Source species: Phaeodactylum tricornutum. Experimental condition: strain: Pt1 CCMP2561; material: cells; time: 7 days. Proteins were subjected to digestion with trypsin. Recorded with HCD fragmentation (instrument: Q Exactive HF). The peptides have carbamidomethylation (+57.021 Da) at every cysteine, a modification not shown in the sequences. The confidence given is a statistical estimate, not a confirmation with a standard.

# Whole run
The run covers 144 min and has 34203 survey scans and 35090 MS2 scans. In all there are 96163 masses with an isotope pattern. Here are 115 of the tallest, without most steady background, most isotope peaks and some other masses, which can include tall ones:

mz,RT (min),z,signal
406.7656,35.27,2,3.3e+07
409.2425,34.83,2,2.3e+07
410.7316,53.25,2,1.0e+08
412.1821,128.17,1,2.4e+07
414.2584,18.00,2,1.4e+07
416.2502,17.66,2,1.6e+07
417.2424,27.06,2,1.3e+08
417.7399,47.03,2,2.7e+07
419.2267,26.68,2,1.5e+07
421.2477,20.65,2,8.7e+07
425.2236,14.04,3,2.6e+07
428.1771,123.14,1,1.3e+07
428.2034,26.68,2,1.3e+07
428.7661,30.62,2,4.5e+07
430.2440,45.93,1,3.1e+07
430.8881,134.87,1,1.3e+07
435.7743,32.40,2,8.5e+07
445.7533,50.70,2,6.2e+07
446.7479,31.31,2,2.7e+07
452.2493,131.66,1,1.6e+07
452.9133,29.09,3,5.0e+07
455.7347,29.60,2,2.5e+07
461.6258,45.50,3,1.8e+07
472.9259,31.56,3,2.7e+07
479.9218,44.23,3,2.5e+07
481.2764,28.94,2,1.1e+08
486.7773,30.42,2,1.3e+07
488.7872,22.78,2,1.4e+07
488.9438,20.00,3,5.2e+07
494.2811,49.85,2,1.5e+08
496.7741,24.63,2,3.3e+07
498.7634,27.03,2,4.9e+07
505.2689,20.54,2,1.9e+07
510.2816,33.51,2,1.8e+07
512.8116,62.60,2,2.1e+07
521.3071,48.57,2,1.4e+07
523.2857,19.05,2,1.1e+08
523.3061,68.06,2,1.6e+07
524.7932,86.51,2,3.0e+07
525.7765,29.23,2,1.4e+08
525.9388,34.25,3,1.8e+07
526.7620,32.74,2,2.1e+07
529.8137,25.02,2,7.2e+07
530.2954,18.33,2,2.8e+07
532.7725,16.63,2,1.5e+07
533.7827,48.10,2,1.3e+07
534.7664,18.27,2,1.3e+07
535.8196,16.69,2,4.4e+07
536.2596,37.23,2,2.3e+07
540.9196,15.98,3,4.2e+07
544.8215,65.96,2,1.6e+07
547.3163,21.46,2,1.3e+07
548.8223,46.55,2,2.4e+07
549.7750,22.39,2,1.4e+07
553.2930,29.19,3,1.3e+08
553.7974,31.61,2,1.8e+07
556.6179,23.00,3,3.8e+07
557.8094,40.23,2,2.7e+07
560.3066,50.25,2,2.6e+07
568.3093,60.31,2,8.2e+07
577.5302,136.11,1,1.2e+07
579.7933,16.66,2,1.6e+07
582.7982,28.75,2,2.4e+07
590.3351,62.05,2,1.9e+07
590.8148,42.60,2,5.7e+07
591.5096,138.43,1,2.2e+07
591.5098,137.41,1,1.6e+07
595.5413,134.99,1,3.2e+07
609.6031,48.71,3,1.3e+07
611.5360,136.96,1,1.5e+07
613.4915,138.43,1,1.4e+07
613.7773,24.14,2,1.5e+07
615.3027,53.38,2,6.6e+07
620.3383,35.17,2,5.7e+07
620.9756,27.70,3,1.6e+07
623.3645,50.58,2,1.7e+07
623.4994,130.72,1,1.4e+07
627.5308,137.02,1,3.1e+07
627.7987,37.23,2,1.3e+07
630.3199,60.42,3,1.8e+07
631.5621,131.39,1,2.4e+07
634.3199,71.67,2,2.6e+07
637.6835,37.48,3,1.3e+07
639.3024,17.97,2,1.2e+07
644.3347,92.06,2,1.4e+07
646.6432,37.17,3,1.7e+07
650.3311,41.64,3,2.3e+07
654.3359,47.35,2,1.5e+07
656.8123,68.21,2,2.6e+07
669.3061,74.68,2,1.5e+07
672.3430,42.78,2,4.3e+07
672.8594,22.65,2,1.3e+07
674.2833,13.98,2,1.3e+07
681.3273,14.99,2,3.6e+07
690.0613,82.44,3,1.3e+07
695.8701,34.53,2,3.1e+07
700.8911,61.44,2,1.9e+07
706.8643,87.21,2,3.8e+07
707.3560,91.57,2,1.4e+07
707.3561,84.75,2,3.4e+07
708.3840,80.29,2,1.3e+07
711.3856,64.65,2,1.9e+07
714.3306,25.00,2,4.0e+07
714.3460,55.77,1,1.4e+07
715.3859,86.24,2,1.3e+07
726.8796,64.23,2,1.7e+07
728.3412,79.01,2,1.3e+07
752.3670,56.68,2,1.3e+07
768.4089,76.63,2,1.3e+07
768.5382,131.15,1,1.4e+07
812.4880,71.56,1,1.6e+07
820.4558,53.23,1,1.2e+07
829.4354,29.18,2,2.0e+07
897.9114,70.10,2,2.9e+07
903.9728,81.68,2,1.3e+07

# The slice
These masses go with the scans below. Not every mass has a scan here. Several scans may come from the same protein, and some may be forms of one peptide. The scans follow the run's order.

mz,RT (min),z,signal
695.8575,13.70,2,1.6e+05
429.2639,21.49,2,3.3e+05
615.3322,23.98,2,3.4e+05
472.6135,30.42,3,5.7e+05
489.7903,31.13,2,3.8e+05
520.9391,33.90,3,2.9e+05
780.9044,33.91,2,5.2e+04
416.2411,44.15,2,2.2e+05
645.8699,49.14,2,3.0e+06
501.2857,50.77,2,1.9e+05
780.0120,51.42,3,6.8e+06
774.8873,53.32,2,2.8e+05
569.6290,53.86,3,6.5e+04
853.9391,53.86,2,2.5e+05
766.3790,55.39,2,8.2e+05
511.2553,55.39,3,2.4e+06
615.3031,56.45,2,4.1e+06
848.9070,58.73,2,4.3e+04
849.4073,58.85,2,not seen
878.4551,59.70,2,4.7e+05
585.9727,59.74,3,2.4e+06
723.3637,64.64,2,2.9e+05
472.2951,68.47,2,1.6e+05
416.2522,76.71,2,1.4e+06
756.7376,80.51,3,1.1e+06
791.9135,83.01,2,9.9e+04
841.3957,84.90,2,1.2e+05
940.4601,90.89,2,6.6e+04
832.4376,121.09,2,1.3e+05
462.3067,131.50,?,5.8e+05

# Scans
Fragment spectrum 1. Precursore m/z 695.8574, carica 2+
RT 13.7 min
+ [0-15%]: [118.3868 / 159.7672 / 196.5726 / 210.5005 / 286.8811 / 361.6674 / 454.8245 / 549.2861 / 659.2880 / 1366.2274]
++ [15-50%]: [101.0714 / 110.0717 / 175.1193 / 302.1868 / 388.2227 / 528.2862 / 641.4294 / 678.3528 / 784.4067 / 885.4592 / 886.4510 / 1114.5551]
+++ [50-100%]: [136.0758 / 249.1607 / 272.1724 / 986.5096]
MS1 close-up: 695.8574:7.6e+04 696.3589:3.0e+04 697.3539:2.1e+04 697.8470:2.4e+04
Ion assignments:
  101.0714 imm Q
  136.0758 imm Y
  175.1193 y1
  249.1607 a2
  272.1724 y2
  528.2862 y4
  784.4067 y6
  885.4592 y7
  986.5096 y8
  1114.5551 y9
Potential peptides:
1. LYQTTQQQQPR (firm)

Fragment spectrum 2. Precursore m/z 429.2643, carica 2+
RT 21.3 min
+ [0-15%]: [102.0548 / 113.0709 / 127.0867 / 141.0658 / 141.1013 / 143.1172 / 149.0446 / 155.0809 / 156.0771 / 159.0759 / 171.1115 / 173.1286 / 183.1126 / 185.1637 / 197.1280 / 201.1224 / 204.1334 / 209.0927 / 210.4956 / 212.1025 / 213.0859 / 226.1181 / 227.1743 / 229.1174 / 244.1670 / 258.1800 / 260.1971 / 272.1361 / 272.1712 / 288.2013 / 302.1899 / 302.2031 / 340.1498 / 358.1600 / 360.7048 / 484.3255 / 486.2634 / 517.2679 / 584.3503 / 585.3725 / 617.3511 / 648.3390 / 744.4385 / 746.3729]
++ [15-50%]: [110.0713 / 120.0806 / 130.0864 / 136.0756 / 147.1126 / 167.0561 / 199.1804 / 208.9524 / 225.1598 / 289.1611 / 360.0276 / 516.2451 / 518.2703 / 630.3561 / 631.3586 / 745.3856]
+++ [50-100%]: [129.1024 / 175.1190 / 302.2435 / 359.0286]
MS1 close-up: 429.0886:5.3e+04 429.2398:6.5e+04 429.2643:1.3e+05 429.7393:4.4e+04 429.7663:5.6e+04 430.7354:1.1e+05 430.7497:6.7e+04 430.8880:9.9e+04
Ion assignments:
  175.1190 y1
  199.1804 a2
  227.1743 b2
  272.1361 y2-NH3
  289.1611 y2
  518.2703 y4
  631.3586 y5
  744.4385 y6
Potential peptides:
1. ILLTQNR (fair)

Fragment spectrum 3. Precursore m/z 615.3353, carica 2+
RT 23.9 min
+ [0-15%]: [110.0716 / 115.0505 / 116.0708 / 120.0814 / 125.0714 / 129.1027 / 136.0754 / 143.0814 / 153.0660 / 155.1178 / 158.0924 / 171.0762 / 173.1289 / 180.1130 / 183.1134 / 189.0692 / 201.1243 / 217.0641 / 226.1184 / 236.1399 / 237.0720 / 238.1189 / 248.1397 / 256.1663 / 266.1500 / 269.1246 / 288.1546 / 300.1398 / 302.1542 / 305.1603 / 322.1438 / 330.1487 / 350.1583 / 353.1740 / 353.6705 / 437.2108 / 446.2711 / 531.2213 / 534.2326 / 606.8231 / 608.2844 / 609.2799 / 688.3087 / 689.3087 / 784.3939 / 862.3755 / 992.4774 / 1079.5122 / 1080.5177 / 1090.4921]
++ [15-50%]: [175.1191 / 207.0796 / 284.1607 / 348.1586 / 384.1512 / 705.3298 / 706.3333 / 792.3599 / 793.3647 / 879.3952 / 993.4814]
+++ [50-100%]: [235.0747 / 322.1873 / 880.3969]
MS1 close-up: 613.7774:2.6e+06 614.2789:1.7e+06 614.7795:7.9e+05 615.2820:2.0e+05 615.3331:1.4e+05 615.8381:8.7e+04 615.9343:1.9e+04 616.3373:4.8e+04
Ion assignments:
  158.0924 y1-NH3
  175.1191 y1
  446.2711 y4
  606.8231 precursor-NH3++
  784.3939 b7
Potential peptides:
1. RQEAALDALSR (tentative)
Likely co-fragmented peptide: M[Oxidation]SISSPGNDFR [z=2] - b2 235.0747, y2 322.1873, b3 348.1586, y3 437.2108, y6 705.3298, y7 792.3599, y8 879.3952, y9 992.4774, y10 1079.5122

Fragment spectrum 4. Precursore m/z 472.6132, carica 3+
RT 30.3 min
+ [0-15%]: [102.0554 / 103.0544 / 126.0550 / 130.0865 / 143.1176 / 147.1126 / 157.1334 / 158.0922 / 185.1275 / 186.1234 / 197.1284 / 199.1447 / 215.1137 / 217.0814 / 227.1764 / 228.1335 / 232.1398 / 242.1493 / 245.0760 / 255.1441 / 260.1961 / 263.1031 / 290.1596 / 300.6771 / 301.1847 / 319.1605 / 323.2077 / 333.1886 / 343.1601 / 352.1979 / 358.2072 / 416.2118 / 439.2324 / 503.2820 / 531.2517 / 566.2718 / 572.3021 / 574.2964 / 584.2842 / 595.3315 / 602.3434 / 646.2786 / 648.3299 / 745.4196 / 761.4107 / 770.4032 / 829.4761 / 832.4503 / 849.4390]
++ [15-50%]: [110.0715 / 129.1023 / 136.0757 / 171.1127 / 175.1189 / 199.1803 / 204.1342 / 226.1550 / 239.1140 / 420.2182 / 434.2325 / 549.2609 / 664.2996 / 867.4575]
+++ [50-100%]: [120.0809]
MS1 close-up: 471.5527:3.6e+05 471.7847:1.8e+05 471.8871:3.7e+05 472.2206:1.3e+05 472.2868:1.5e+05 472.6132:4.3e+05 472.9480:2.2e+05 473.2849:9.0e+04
Ion assignments:
  129.1023 y1-H2O
  130.0865 y1-NH3
  147.1126 y1
  186.1234 y2-H2O
  199.1803 a2
  204.1342 y2
  227.1764 b2
  319.1605 y3
  323.2077 int(PPK)
  416.2118 y4
  434.2325 y9++
  572.3021 y6
  595.3315 y12++
  770.4032 y8
  849.4390 y9-H2O
  867.4575 y9
Potential peptides:
1. IIPPKPPTVGPN[Deamidated]GK (firm)

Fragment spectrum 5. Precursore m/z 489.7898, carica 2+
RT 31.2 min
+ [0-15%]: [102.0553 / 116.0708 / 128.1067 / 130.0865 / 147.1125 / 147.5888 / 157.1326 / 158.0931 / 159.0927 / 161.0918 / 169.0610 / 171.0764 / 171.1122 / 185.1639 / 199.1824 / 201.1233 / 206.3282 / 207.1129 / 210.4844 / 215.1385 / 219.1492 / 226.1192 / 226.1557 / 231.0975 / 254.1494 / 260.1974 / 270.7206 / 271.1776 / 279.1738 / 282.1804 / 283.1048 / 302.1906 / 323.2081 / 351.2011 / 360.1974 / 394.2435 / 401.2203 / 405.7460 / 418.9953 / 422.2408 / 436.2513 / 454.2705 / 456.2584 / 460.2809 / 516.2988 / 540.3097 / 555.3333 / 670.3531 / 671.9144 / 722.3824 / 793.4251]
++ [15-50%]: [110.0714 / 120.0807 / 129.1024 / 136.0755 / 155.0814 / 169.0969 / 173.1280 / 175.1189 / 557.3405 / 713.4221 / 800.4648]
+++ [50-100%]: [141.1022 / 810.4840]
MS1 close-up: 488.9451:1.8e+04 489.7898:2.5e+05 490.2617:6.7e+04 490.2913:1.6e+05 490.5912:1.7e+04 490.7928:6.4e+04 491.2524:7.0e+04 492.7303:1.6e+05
Ion assignments:
  141.1022 a2
  155.0814 int(PG)
  158.0931 y1-NH3
  169.0969 b2
  175.1189 y1
  215.1385 int(IT)
  254.1494 int(PGV)
  279.1738 y5++
  282.1804 int(PAI)
  351.2011 int(PPGV)
  394.2435 a5
  405.7460 y8++
  422.2408 b5
  454.2705 y9++
  540.3097 y5-NH3
  557.3405 y5
  713.4221 y7
  810.4840 y8
Potential peptides:
1. APPGVPAITR (firm)

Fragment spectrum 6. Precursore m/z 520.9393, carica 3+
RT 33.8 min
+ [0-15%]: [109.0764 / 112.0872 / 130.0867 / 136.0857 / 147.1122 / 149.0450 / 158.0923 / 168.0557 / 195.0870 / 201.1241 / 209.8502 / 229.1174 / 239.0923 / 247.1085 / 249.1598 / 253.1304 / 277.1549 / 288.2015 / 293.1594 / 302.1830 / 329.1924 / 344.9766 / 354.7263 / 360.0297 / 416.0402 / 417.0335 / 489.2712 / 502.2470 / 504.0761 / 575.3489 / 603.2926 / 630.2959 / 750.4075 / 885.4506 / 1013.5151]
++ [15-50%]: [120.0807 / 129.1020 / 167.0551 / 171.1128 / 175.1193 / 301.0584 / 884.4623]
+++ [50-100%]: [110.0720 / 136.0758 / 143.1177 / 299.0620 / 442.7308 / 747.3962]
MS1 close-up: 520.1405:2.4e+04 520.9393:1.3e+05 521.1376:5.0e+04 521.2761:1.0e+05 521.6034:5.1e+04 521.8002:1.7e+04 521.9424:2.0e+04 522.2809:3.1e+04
Ion assignments:
  110.0720 imm H
  112.0872 imm R-NH3
  136.0758 imm Y
  143.1177 a2
  158.0923 y1-NH3
  171.1128 b2
  175.1193 y1
  195.0870 int(HG)
  249.1598 int(LY-CO)
  277.1549 int(LY)
  288.2015 y2
  442.7308 y8++
  575.3489 y5
  630.2959 y11-H2O++
  747.3962 y7
  884.4623 y8
  1013.5151 y9
Potential peptides:
1. AVLYTEHGDTSVLR (firm)

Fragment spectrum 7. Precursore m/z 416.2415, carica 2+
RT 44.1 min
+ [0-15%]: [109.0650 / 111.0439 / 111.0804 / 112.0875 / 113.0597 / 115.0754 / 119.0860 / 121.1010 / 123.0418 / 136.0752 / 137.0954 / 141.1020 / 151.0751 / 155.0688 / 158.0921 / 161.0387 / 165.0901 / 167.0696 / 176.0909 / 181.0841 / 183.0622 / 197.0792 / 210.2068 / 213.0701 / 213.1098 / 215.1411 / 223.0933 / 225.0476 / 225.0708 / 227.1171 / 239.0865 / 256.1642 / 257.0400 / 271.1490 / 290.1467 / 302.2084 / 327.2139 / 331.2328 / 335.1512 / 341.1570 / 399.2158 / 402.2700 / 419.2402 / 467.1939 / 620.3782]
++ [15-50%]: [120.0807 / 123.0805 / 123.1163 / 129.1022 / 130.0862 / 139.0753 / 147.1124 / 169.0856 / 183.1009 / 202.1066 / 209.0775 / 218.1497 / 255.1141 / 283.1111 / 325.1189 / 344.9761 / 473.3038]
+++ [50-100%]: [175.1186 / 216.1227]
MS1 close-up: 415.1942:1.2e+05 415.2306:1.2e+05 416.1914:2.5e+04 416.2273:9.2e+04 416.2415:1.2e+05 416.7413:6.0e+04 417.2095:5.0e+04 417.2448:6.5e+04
Ion assignments:
  120.0807 imm F
  129.1022 y1-H2O
  130.0862 y1-NH3
  147.1124 y1
  218.1497 y2
  331.2328 y3
  341.1570 b3-H2O
  402.2700 y4
  473.3038 y5
  620.3782 y6
Potential peptides:
1. NPFAALAK (good)

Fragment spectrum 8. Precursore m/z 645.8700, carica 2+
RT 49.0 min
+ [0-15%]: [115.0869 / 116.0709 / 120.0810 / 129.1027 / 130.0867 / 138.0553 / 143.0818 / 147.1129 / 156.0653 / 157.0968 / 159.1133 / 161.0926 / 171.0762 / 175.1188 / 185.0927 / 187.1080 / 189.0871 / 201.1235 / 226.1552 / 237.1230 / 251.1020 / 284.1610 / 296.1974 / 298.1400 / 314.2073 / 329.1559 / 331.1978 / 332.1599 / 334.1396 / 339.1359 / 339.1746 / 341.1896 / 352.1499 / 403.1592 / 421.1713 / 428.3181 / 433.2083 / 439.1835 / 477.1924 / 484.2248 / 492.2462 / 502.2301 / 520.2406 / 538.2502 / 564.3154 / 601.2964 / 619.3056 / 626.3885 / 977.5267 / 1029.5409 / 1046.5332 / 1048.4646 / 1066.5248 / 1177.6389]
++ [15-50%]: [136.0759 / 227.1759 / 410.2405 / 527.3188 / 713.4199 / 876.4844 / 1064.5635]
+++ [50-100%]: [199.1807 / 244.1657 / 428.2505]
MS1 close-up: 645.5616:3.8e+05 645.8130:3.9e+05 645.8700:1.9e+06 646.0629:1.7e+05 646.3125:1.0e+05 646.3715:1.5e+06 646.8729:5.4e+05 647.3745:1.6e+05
Ion assignments:
  129.1027 y1-H2O
  130.0867 y1-NH3
  136.0759 imm Y
  147.1129 y1
  157.0968 int(PS-CO)
  159.1133 int(SV-CO)
  161.0926 int(ST-CO)
  171.0762 int(ST-H2O)
  185.0927 int(PS)
  187.1080 int(SV)
  189.0871 int(ST)
  199.1807 a2
  201.1235 int(LS)
  226.1552 y2-H2O
  227.1759 b2
  244.1657 y2
  251.1020 int(YS)
  284.1610 int(VPS)
  296.1974 b3-H2O
  314.2073 b3
  331.1978 y3
  334.1396 int(STY-H2O)
  352.1499 int(STY)
  410.2405 y4-H2O
  428.2505 y4
  439.1835 int(STYS)
  527.3188 y5
  626.3885 y6
  713.4199 y7
  876.4844 y8
  977.5267 y9
  1064.5635 y10
  1177.6389 y11
Potential peptides:
1. ILSTYSVVPSPK (firm)

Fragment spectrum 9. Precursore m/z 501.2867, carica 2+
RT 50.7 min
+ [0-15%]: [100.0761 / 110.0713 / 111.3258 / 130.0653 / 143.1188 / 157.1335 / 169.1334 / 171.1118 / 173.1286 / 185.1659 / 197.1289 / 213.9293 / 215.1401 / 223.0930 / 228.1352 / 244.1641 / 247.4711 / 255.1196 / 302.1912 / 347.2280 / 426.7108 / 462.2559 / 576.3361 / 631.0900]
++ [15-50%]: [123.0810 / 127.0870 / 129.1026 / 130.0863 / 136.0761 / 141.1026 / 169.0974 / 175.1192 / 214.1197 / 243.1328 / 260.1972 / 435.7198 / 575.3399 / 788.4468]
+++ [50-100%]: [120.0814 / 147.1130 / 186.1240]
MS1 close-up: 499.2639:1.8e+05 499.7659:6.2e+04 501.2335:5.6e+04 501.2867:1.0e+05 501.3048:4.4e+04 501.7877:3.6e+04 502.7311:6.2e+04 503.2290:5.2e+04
Ion assignments:
  129.1026 y1-H2O
  130.0863 y1-NH3
  147.1130 y1
  186.1240 a2
  214.1197 b2
  260.1972 y2
  347.2280 y3
  462.2559 y4
  575.3399 y5
  788.4468 y8
Potential peptides:
1. NVGGVLDSLK (firm)

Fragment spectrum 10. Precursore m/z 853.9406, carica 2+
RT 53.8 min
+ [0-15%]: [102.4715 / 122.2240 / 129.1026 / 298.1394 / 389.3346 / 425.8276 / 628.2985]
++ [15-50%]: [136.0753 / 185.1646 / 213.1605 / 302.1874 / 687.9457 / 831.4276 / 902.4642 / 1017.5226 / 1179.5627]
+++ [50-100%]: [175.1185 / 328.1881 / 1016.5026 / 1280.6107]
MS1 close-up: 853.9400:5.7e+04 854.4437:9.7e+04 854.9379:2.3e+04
Ion assignments:
  136.0753 imm Y
  175.1185 y1
  185.1646 a2
  213.1605 b2
  328.1881 b3
  831.4276 y7
  902.4642 y8
  1016.5026 y9
  1179.5627 y10
  1280.6107 y11
Potential peptides:
1. VLDVTYNASNNELVR (firm)

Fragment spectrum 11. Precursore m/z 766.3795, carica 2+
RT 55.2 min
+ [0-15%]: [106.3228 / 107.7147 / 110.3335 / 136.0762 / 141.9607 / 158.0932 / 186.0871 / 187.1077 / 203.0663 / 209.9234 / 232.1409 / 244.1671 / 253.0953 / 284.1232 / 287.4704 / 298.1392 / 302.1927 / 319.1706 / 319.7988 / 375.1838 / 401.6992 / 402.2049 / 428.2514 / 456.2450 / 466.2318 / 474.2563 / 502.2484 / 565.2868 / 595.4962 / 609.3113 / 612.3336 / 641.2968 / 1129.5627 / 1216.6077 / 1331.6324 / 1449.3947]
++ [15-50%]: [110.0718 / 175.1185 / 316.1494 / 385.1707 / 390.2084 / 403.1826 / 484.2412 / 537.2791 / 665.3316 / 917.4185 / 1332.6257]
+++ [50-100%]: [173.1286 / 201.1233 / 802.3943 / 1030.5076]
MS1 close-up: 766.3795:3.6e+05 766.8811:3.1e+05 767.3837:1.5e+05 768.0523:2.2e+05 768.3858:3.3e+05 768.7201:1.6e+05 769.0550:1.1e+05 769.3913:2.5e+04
Ion assignments:
  110.0718 imm H
  158.0932 y1-NH3
  173.1286 a2
  175.1185 y1
  187.1077 int(SV)
  201.1233 b2
  203.0663 int(DS)
  232.1409 y2
  298.1392 b3-H2O
  316.1494 b3
  319.1706 y3
  375.1838 a4
  385.1707 b4-H2O
  390.2084 y4
  401.6992 y7++
  403.1826 b4
  474.2563 a5
  484.2412 b5-H2O
  502.2484 b5
  537.2791 y5
  565.2868 y10++
  665.3316 y6
  802.3943 y7
  917.4185 y8
  1030.5076 y9
  1129.5627 y10
  1216.6077 y11
  1331.6324 y12
Potential peptides:
1. SLDSVLDHQFASGR (firm)

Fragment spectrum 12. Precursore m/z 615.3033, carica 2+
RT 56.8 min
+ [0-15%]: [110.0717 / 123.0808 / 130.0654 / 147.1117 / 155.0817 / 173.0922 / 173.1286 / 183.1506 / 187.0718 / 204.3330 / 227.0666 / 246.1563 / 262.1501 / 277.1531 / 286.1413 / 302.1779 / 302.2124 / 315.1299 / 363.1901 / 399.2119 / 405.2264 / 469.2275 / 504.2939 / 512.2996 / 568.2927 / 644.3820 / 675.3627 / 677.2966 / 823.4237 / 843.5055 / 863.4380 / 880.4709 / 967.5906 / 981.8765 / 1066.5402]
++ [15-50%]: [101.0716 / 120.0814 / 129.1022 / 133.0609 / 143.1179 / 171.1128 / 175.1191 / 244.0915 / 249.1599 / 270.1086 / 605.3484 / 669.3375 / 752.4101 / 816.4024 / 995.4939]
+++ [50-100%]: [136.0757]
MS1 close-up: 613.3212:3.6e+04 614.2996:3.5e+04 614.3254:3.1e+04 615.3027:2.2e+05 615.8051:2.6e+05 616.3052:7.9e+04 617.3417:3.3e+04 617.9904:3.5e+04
Ion assignments:
  101.0716 imm Q
  120.0814 imm F
  143.1179 a2
  171.1128 b2
  175.1191 y1
  286.1413 b3
  315.1299 int(ADQ)
  405.2264 y3-CH4SO
  469.2275 y3
  504.2939 y4-CH4SO
  568.2927 y4
  669.3375 y5
  752.4101 y6-CH4SO
  816.4024 y6
  880.4709 y7-CH4SO
  995.4939 y8-CH4SO
Potential peptides:
1. VADQFTVM[Oxidation]FR (firm)

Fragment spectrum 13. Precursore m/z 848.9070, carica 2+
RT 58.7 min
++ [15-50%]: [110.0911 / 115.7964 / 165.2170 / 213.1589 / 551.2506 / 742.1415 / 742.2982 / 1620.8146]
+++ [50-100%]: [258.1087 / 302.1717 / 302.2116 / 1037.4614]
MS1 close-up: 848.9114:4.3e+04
Ion assignments:
  213.1589 b2
  551.2506 y5
  1037.4614 y9
Potential peptides:
1. IVAM[Oxidation]LDSWNVSDSSR selected as M+1 (tentative)

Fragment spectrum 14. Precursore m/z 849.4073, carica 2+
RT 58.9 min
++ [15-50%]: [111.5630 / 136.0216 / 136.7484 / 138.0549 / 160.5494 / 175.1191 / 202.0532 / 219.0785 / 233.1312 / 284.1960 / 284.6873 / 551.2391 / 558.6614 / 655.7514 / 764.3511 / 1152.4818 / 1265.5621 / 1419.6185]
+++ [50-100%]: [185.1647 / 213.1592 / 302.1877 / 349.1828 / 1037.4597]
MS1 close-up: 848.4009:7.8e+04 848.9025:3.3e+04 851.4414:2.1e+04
Ion assignments:
  175.1191 y1
  185.1647 a2
  213.1592 b2
  219.0785 int(AM[Oxidation])
  284.1960 b3
  349.1828 y3
  551.2391 y5
  764.3511 y7
  1037.4597 y9
  1152.4818 y10
  1265.5621 y11
Potential peptides:
1. IVAM[Oxidation]LDSWNVSDSSR selected as M+2 (firm)

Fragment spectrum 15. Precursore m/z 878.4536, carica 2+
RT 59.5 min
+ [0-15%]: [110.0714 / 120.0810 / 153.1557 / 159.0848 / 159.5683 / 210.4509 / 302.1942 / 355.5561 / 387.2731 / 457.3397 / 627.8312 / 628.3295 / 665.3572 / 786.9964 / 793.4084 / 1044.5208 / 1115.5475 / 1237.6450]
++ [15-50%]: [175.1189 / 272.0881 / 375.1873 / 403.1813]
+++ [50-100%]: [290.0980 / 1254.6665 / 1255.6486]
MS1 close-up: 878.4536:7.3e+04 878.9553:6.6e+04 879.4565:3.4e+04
Ion assignments:
  110.0714 imm H
  175.1189 y1
  272.0881 b3-H2O
  290.0980 b3
  375.1873 a4
  387.2731 y3
  403.1813 b4
  627.8312 y10++
  628.3295 y10++ 13C
  665.3572 y5
  1044.5208 y8
  1237.6450 y10-NH3
  1254.6665 y10
Potential peptides:
1. SSDLVPLNHQYDVLR (firm)

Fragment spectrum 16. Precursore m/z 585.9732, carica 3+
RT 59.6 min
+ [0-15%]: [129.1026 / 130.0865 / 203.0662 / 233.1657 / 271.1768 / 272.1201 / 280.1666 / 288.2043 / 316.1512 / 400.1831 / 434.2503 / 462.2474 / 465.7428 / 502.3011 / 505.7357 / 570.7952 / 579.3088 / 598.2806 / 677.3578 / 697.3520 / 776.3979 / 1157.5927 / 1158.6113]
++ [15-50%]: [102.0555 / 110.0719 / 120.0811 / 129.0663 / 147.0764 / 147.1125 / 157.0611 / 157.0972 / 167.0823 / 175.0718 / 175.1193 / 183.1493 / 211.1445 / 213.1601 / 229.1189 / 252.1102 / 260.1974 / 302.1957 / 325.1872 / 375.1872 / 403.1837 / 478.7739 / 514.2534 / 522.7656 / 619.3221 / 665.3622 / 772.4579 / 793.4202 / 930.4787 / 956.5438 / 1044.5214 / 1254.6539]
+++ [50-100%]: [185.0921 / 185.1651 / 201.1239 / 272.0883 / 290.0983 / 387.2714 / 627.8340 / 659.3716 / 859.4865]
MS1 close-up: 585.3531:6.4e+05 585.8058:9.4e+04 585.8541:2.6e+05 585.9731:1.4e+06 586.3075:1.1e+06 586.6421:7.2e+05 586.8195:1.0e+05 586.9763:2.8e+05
Same neutral mass as scan 15, in a different charge state and at about the same time. Shared peaks include scan 15's b3, b4, y1, y3, y5, y8, y10 and y10++.
Ion assignments:
  110.0719 imm H
  147.0764 a2
  157.0611 b2-H2O
  175.0718 b2
  175.1193 y1
  183.1493 int(PL-CO)
  201.1239 int(DL-CO)
  203.0662 int(SD)
  211.1445 int(PL)
  229.1189 int(DL)
  252.1102 int(NH)
  271.1768 y2-NH3
  272.0883 b3-H2O
  288.2043 y2
  290.0983 b3
  316.1512 int(SDL)
  325.1872 int(PLN)
  375.1872 a4
  387.2714 y3
  403.1837 b4
  462.2474 int(PLNH)
  465.7428 y7++
  502.3011 y4
  514.2534 y8-NH3++
  522.7656 y8++
  570.7952 y9-NH3++
  579.3088 y9++
  619.3221 y10-NH3++
  627.8340 y10++
  665.3622 y5
  776.3979 y6-NH3
  793.4202 y6
  930.4787 y7
  1044.5214 y8
  1254.6539 y10
Potential peptides:
1. SSDLVPLNHQYDVLR (firm)
Likely co-fragmented peptide: VLPSIGNEVLK [z=2] - y1 147.1125, b2 213.1601, y2 260.1974, y6 659.3716, y7 772.4579, y8 859.4865, y9 956.5438

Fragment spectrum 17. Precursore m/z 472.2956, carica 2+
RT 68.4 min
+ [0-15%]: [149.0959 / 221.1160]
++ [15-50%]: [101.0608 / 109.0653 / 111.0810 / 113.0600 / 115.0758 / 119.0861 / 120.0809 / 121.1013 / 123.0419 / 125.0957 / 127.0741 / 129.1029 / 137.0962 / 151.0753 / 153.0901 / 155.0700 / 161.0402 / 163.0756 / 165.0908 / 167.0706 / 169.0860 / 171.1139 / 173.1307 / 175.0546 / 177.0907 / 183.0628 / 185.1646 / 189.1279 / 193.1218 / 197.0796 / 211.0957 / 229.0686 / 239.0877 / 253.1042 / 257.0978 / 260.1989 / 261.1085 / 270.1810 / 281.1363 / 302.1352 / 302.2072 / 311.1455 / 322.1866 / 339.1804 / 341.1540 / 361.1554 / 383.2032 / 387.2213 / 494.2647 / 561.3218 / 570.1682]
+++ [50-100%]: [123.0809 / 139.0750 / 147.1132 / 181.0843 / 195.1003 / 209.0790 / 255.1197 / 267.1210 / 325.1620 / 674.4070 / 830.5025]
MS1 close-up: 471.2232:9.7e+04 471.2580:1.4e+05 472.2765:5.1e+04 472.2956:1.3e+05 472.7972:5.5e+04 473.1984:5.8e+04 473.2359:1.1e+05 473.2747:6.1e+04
Ion assignments:
  129.1029 y1-H2O
  147.1132 y1
  171.1139 b2
  260.1989 y2
  270.1810 b3
  561.3218 y5
  674.4070 y6
  830.5025 y8
Potential peptides:
1. IGVLSDVLK (good)

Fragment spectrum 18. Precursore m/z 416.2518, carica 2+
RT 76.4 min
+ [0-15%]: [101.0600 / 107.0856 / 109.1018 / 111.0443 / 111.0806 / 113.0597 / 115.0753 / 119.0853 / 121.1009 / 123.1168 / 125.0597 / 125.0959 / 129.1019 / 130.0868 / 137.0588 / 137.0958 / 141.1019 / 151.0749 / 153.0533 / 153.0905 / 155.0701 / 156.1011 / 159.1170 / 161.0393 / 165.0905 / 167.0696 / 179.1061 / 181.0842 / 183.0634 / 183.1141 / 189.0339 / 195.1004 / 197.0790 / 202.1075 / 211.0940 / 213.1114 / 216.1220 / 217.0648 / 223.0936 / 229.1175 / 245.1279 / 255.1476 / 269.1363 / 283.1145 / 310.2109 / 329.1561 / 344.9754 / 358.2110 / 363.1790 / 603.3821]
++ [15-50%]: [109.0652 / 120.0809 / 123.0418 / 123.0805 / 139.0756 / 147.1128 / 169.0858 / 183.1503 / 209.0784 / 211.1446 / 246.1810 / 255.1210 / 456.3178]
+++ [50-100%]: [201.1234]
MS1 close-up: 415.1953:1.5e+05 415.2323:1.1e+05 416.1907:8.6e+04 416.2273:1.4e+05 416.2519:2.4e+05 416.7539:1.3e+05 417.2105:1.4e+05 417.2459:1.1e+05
Ion assignments:
  120.0809 imm F
  129.1019 y1-H2O
  130.0868 y1-NH3
  147.1128 y1
  201.1234 a2
  229.1175 b2
  246.1810 y2
  310.2109 int(PLV)
  358.2110 int(LFP)
  456.3178 y4
  603.3821 y5
Potential peptides:
1. DLFPLVK (good)

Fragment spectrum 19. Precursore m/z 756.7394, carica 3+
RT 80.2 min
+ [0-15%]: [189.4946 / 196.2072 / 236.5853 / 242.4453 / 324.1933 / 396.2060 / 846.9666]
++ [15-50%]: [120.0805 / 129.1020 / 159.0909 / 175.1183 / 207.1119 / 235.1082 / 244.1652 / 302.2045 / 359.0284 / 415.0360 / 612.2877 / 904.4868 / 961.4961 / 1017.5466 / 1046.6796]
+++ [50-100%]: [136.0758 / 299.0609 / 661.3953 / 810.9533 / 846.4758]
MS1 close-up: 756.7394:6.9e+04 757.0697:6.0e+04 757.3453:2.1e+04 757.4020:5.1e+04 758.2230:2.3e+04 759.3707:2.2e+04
Ion assignments:
  136.0758 imm Y
  175.1183 y1
  207.1119 a2
  235.1082 b2
  661.3953 y12++
  810.9533 y15++
  846.4758 y16++
  1017.5466 y19++
Potential peptides:
1. YALNDAPSDLLTRPLPEAVGR (good)

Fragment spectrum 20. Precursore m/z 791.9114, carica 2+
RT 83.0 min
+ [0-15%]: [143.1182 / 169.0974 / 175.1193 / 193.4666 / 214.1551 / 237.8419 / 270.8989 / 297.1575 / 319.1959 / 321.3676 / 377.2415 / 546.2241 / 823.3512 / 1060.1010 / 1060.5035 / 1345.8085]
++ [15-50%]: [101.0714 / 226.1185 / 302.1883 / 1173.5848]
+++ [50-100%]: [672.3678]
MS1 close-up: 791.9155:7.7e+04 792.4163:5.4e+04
Ion assignments:
  101.0714 imm Q
  169.0974 b2
  175.1193 y1
  226.1185 int(PQ)
  297.1575 b3
  672.3678 y6
  1060.5035 y9
  1173.5848 y10
Potential peptides:
1. APQILSWDPEIASR (good)

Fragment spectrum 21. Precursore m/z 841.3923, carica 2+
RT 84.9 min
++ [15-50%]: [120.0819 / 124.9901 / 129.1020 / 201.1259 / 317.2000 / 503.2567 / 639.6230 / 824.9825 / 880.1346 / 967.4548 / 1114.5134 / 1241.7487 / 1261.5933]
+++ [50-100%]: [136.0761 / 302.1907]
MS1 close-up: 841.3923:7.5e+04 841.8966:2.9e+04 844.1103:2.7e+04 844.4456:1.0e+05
Ion assignments:
  120.0819 imm F
  136.0761 imm Y
  201.1259 b2
  503.2567 y4
  967.4548 y8
  1114.5134 y9
  1261.5933 y10
Potential peptides:
1. VTGYFFTTFDEAQR (good)

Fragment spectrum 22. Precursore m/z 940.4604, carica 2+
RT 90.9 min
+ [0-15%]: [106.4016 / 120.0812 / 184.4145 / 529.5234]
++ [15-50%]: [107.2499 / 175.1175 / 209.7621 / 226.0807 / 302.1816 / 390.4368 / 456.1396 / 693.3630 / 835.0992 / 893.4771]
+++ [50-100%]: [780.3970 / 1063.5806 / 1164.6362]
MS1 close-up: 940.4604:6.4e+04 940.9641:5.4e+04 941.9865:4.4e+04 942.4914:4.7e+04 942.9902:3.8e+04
Ion assignments:
  120.0812 imm F
  175.1175 y1
  226.0807 b2-NH3
  693.3630 y6
  780.3970 y7
  893.4771 y8
  1063.5806 y10
  1164.6362 y11
Potential peptides:
1. QNDDGSVTGLISGSLNFR (good)

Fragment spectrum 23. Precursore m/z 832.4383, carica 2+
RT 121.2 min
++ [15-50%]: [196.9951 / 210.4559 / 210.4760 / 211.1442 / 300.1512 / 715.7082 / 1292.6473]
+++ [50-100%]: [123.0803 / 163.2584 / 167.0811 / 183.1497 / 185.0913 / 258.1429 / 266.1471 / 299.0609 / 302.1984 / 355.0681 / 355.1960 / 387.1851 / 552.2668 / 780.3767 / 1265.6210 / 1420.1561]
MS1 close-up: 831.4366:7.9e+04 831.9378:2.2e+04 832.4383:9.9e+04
Ion assignments:
  183.1497 a2
  211.1442 b2
  258.1429 y2-H2O
  355.1960 int(PSVA)
  387.1851 y3-H2O
  552.2668 y4
  780.3767 y6
  1265.6210 y11
Potential peptides:
1. LPSVATELADLFEEK selected as M+2 (good)

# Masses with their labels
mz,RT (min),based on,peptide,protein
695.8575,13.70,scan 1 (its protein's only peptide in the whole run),LYQTTQQQQPR,Uncharacterized protein (B7G419) (rests on one peptide)
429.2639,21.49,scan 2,ILLTQNR (uncertain),"Uncharacterized protein (B7GDW4), if the peptide is right"
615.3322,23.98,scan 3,RQEAALDALSR (uncertain),"Uncharacterized protein (B7FW47), if the peptide is right"
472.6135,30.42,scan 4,IIPPKPPTVGPN[Deamidated]GK,Uncharacterized protein (B7FW47)
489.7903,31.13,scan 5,APPGVPAITR,Uncharacterized protein (B7FW47)
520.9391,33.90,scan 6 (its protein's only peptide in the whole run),AVLYTEHGDTSVLR,Enoyl reductase (ER) domain-containing protein (A0A8J9S7J4) (rests on one peptide)
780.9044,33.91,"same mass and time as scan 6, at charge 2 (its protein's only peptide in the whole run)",AVLYTEHGDTSVLR,Enoyl reductase (ER) domain-containing protein (A0A8J9S7J4) (rests on one peptide)
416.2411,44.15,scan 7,NPFAALAK,Uncharacterized protein (B7FW47)
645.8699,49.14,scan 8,ILSTYSVVPSPK,Tubulin beta chain (B5Y3W7)
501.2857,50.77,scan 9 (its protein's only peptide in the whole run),NVGGVLDSLK,Eukaryotic translation initiation factor 3 subunit M (A0A8J9S7X9) (rests on one peptide)
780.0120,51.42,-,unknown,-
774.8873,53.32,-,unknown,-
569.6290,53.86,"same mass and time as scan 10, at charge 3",VLDVTYNASNNELVR,40S ribosomal protein S8 (A0A8J9SD94)
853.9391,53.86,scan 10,VLDVTYNASNNELVR,40S ribosomal protein S8 (A0A8J9SD94)
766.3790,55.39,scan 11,SLDSVLDHQFASGR,40S ribosomal protein S8 (A0A8J9SD94)
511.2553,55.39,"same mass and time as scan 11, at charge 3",SLDSVLDHQFASGR,40S ribosomal protein S8 (A0A8J9SD94)
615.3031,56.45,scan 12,VADQFTVM[Oxidation]FR,Tubulin beta chain (B5Y3W7)
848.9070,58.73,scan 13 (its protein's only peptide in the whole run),IVAM[Oxidation]LDSWNVSDSSR selected as M+1 (uncertain),"Eukaryotic translation initiation factor 3 subunit M (A0A8J9S7X9), if the peptide is right (rests on one peptide)"
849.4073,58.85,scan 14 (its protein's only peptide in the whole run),IVAM[Oxidation]LDSWNVSDSSR selected as M+2,Eukaryotic translation initiation factor 3 subunit M (A0A8J9S7X9) (rests on one peptide)
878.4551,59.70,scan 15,SSDLVPLNHQYDVLR,Uncharacterized protein (B7GDW4)
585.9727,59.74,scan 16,SSDLVPLNHQYDVLR,Uncharacterized protein (B7GDW4)
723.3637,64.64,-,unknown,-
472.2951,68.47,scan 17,IGVLSDVLK,phenylalanine 4-monooxygenase (B7G1T1)
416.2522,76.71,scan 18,DLFPLVK,Uncharacterized protein (B7GDW4)
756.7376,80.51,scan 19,YALNDAPSDLLTRPLPEAVGR,Uncharacterized protein (B7FW47)
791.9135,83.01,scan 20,APQILSWDPEIASR,phenylalanine 4-monooxygenase (B7G1T1)
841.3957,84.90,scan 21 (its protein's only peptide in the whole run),VTGYFFTTFDEAQR,Uncharacterized protein (B7FUX5) (rests on one peptide)
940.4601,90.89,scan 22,QNDDGSVTGLISGSLNFR,Uncharacterized protein (B7FW47)
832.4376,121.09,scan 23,LPSVATELADLFEEK selected as M+2,Uncharacterized protein (B7GDW4)
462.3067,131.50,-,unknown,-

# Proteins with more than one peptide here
- Scans 4, 5, 7, 19 and 22: 5 peptides of Uncharacterized protein (PHATRDRAFT_44924, B7FW47). These scans cover residues 57-64, 399-419, 445-458, 682-691 and 694-711 of its 743 residues. Scan 3 may belong here too.
- Scans 8 and 12: 2 peptides of Tubulin beta chain (PHATR_21122, B5Y3W7). These scans cover residues 163-174 and 381-390 of its 447 residues.
- Scans 9 and 14: 2 peptides of Eukaryotic translation initiation factor 3 subunit M (PTTT1_LOCUS25310, A0A8J9S7X9). These scans cover residues 164-178 and 381-390 of its 400 residues. Scan 13 may belong here too.
- Scans 10 and 11: 2 peptides of 40S ribosomal protein S8 (PTTT1_LOCUS1845, A0A8J9SD94). These scans cover residues 78-92 and 157-170 of its 205 residues.
- Scans 15, 16, 18 and 23: 3 peptides of Uncharacterized protein (PHATRDRAFT_50366, B7GDW4). These scans cover residues 77-91, 269-275 and 295-309 of its 380 residues. Scan 2 may belong here too.
- Scans 17 and 20: 2 peptides of phenylalanine 4-monooxygenase (PHATRDRAFT_13175, B7G1T1). These scans cover residues 7-15 and 329-342 of its 391 residues.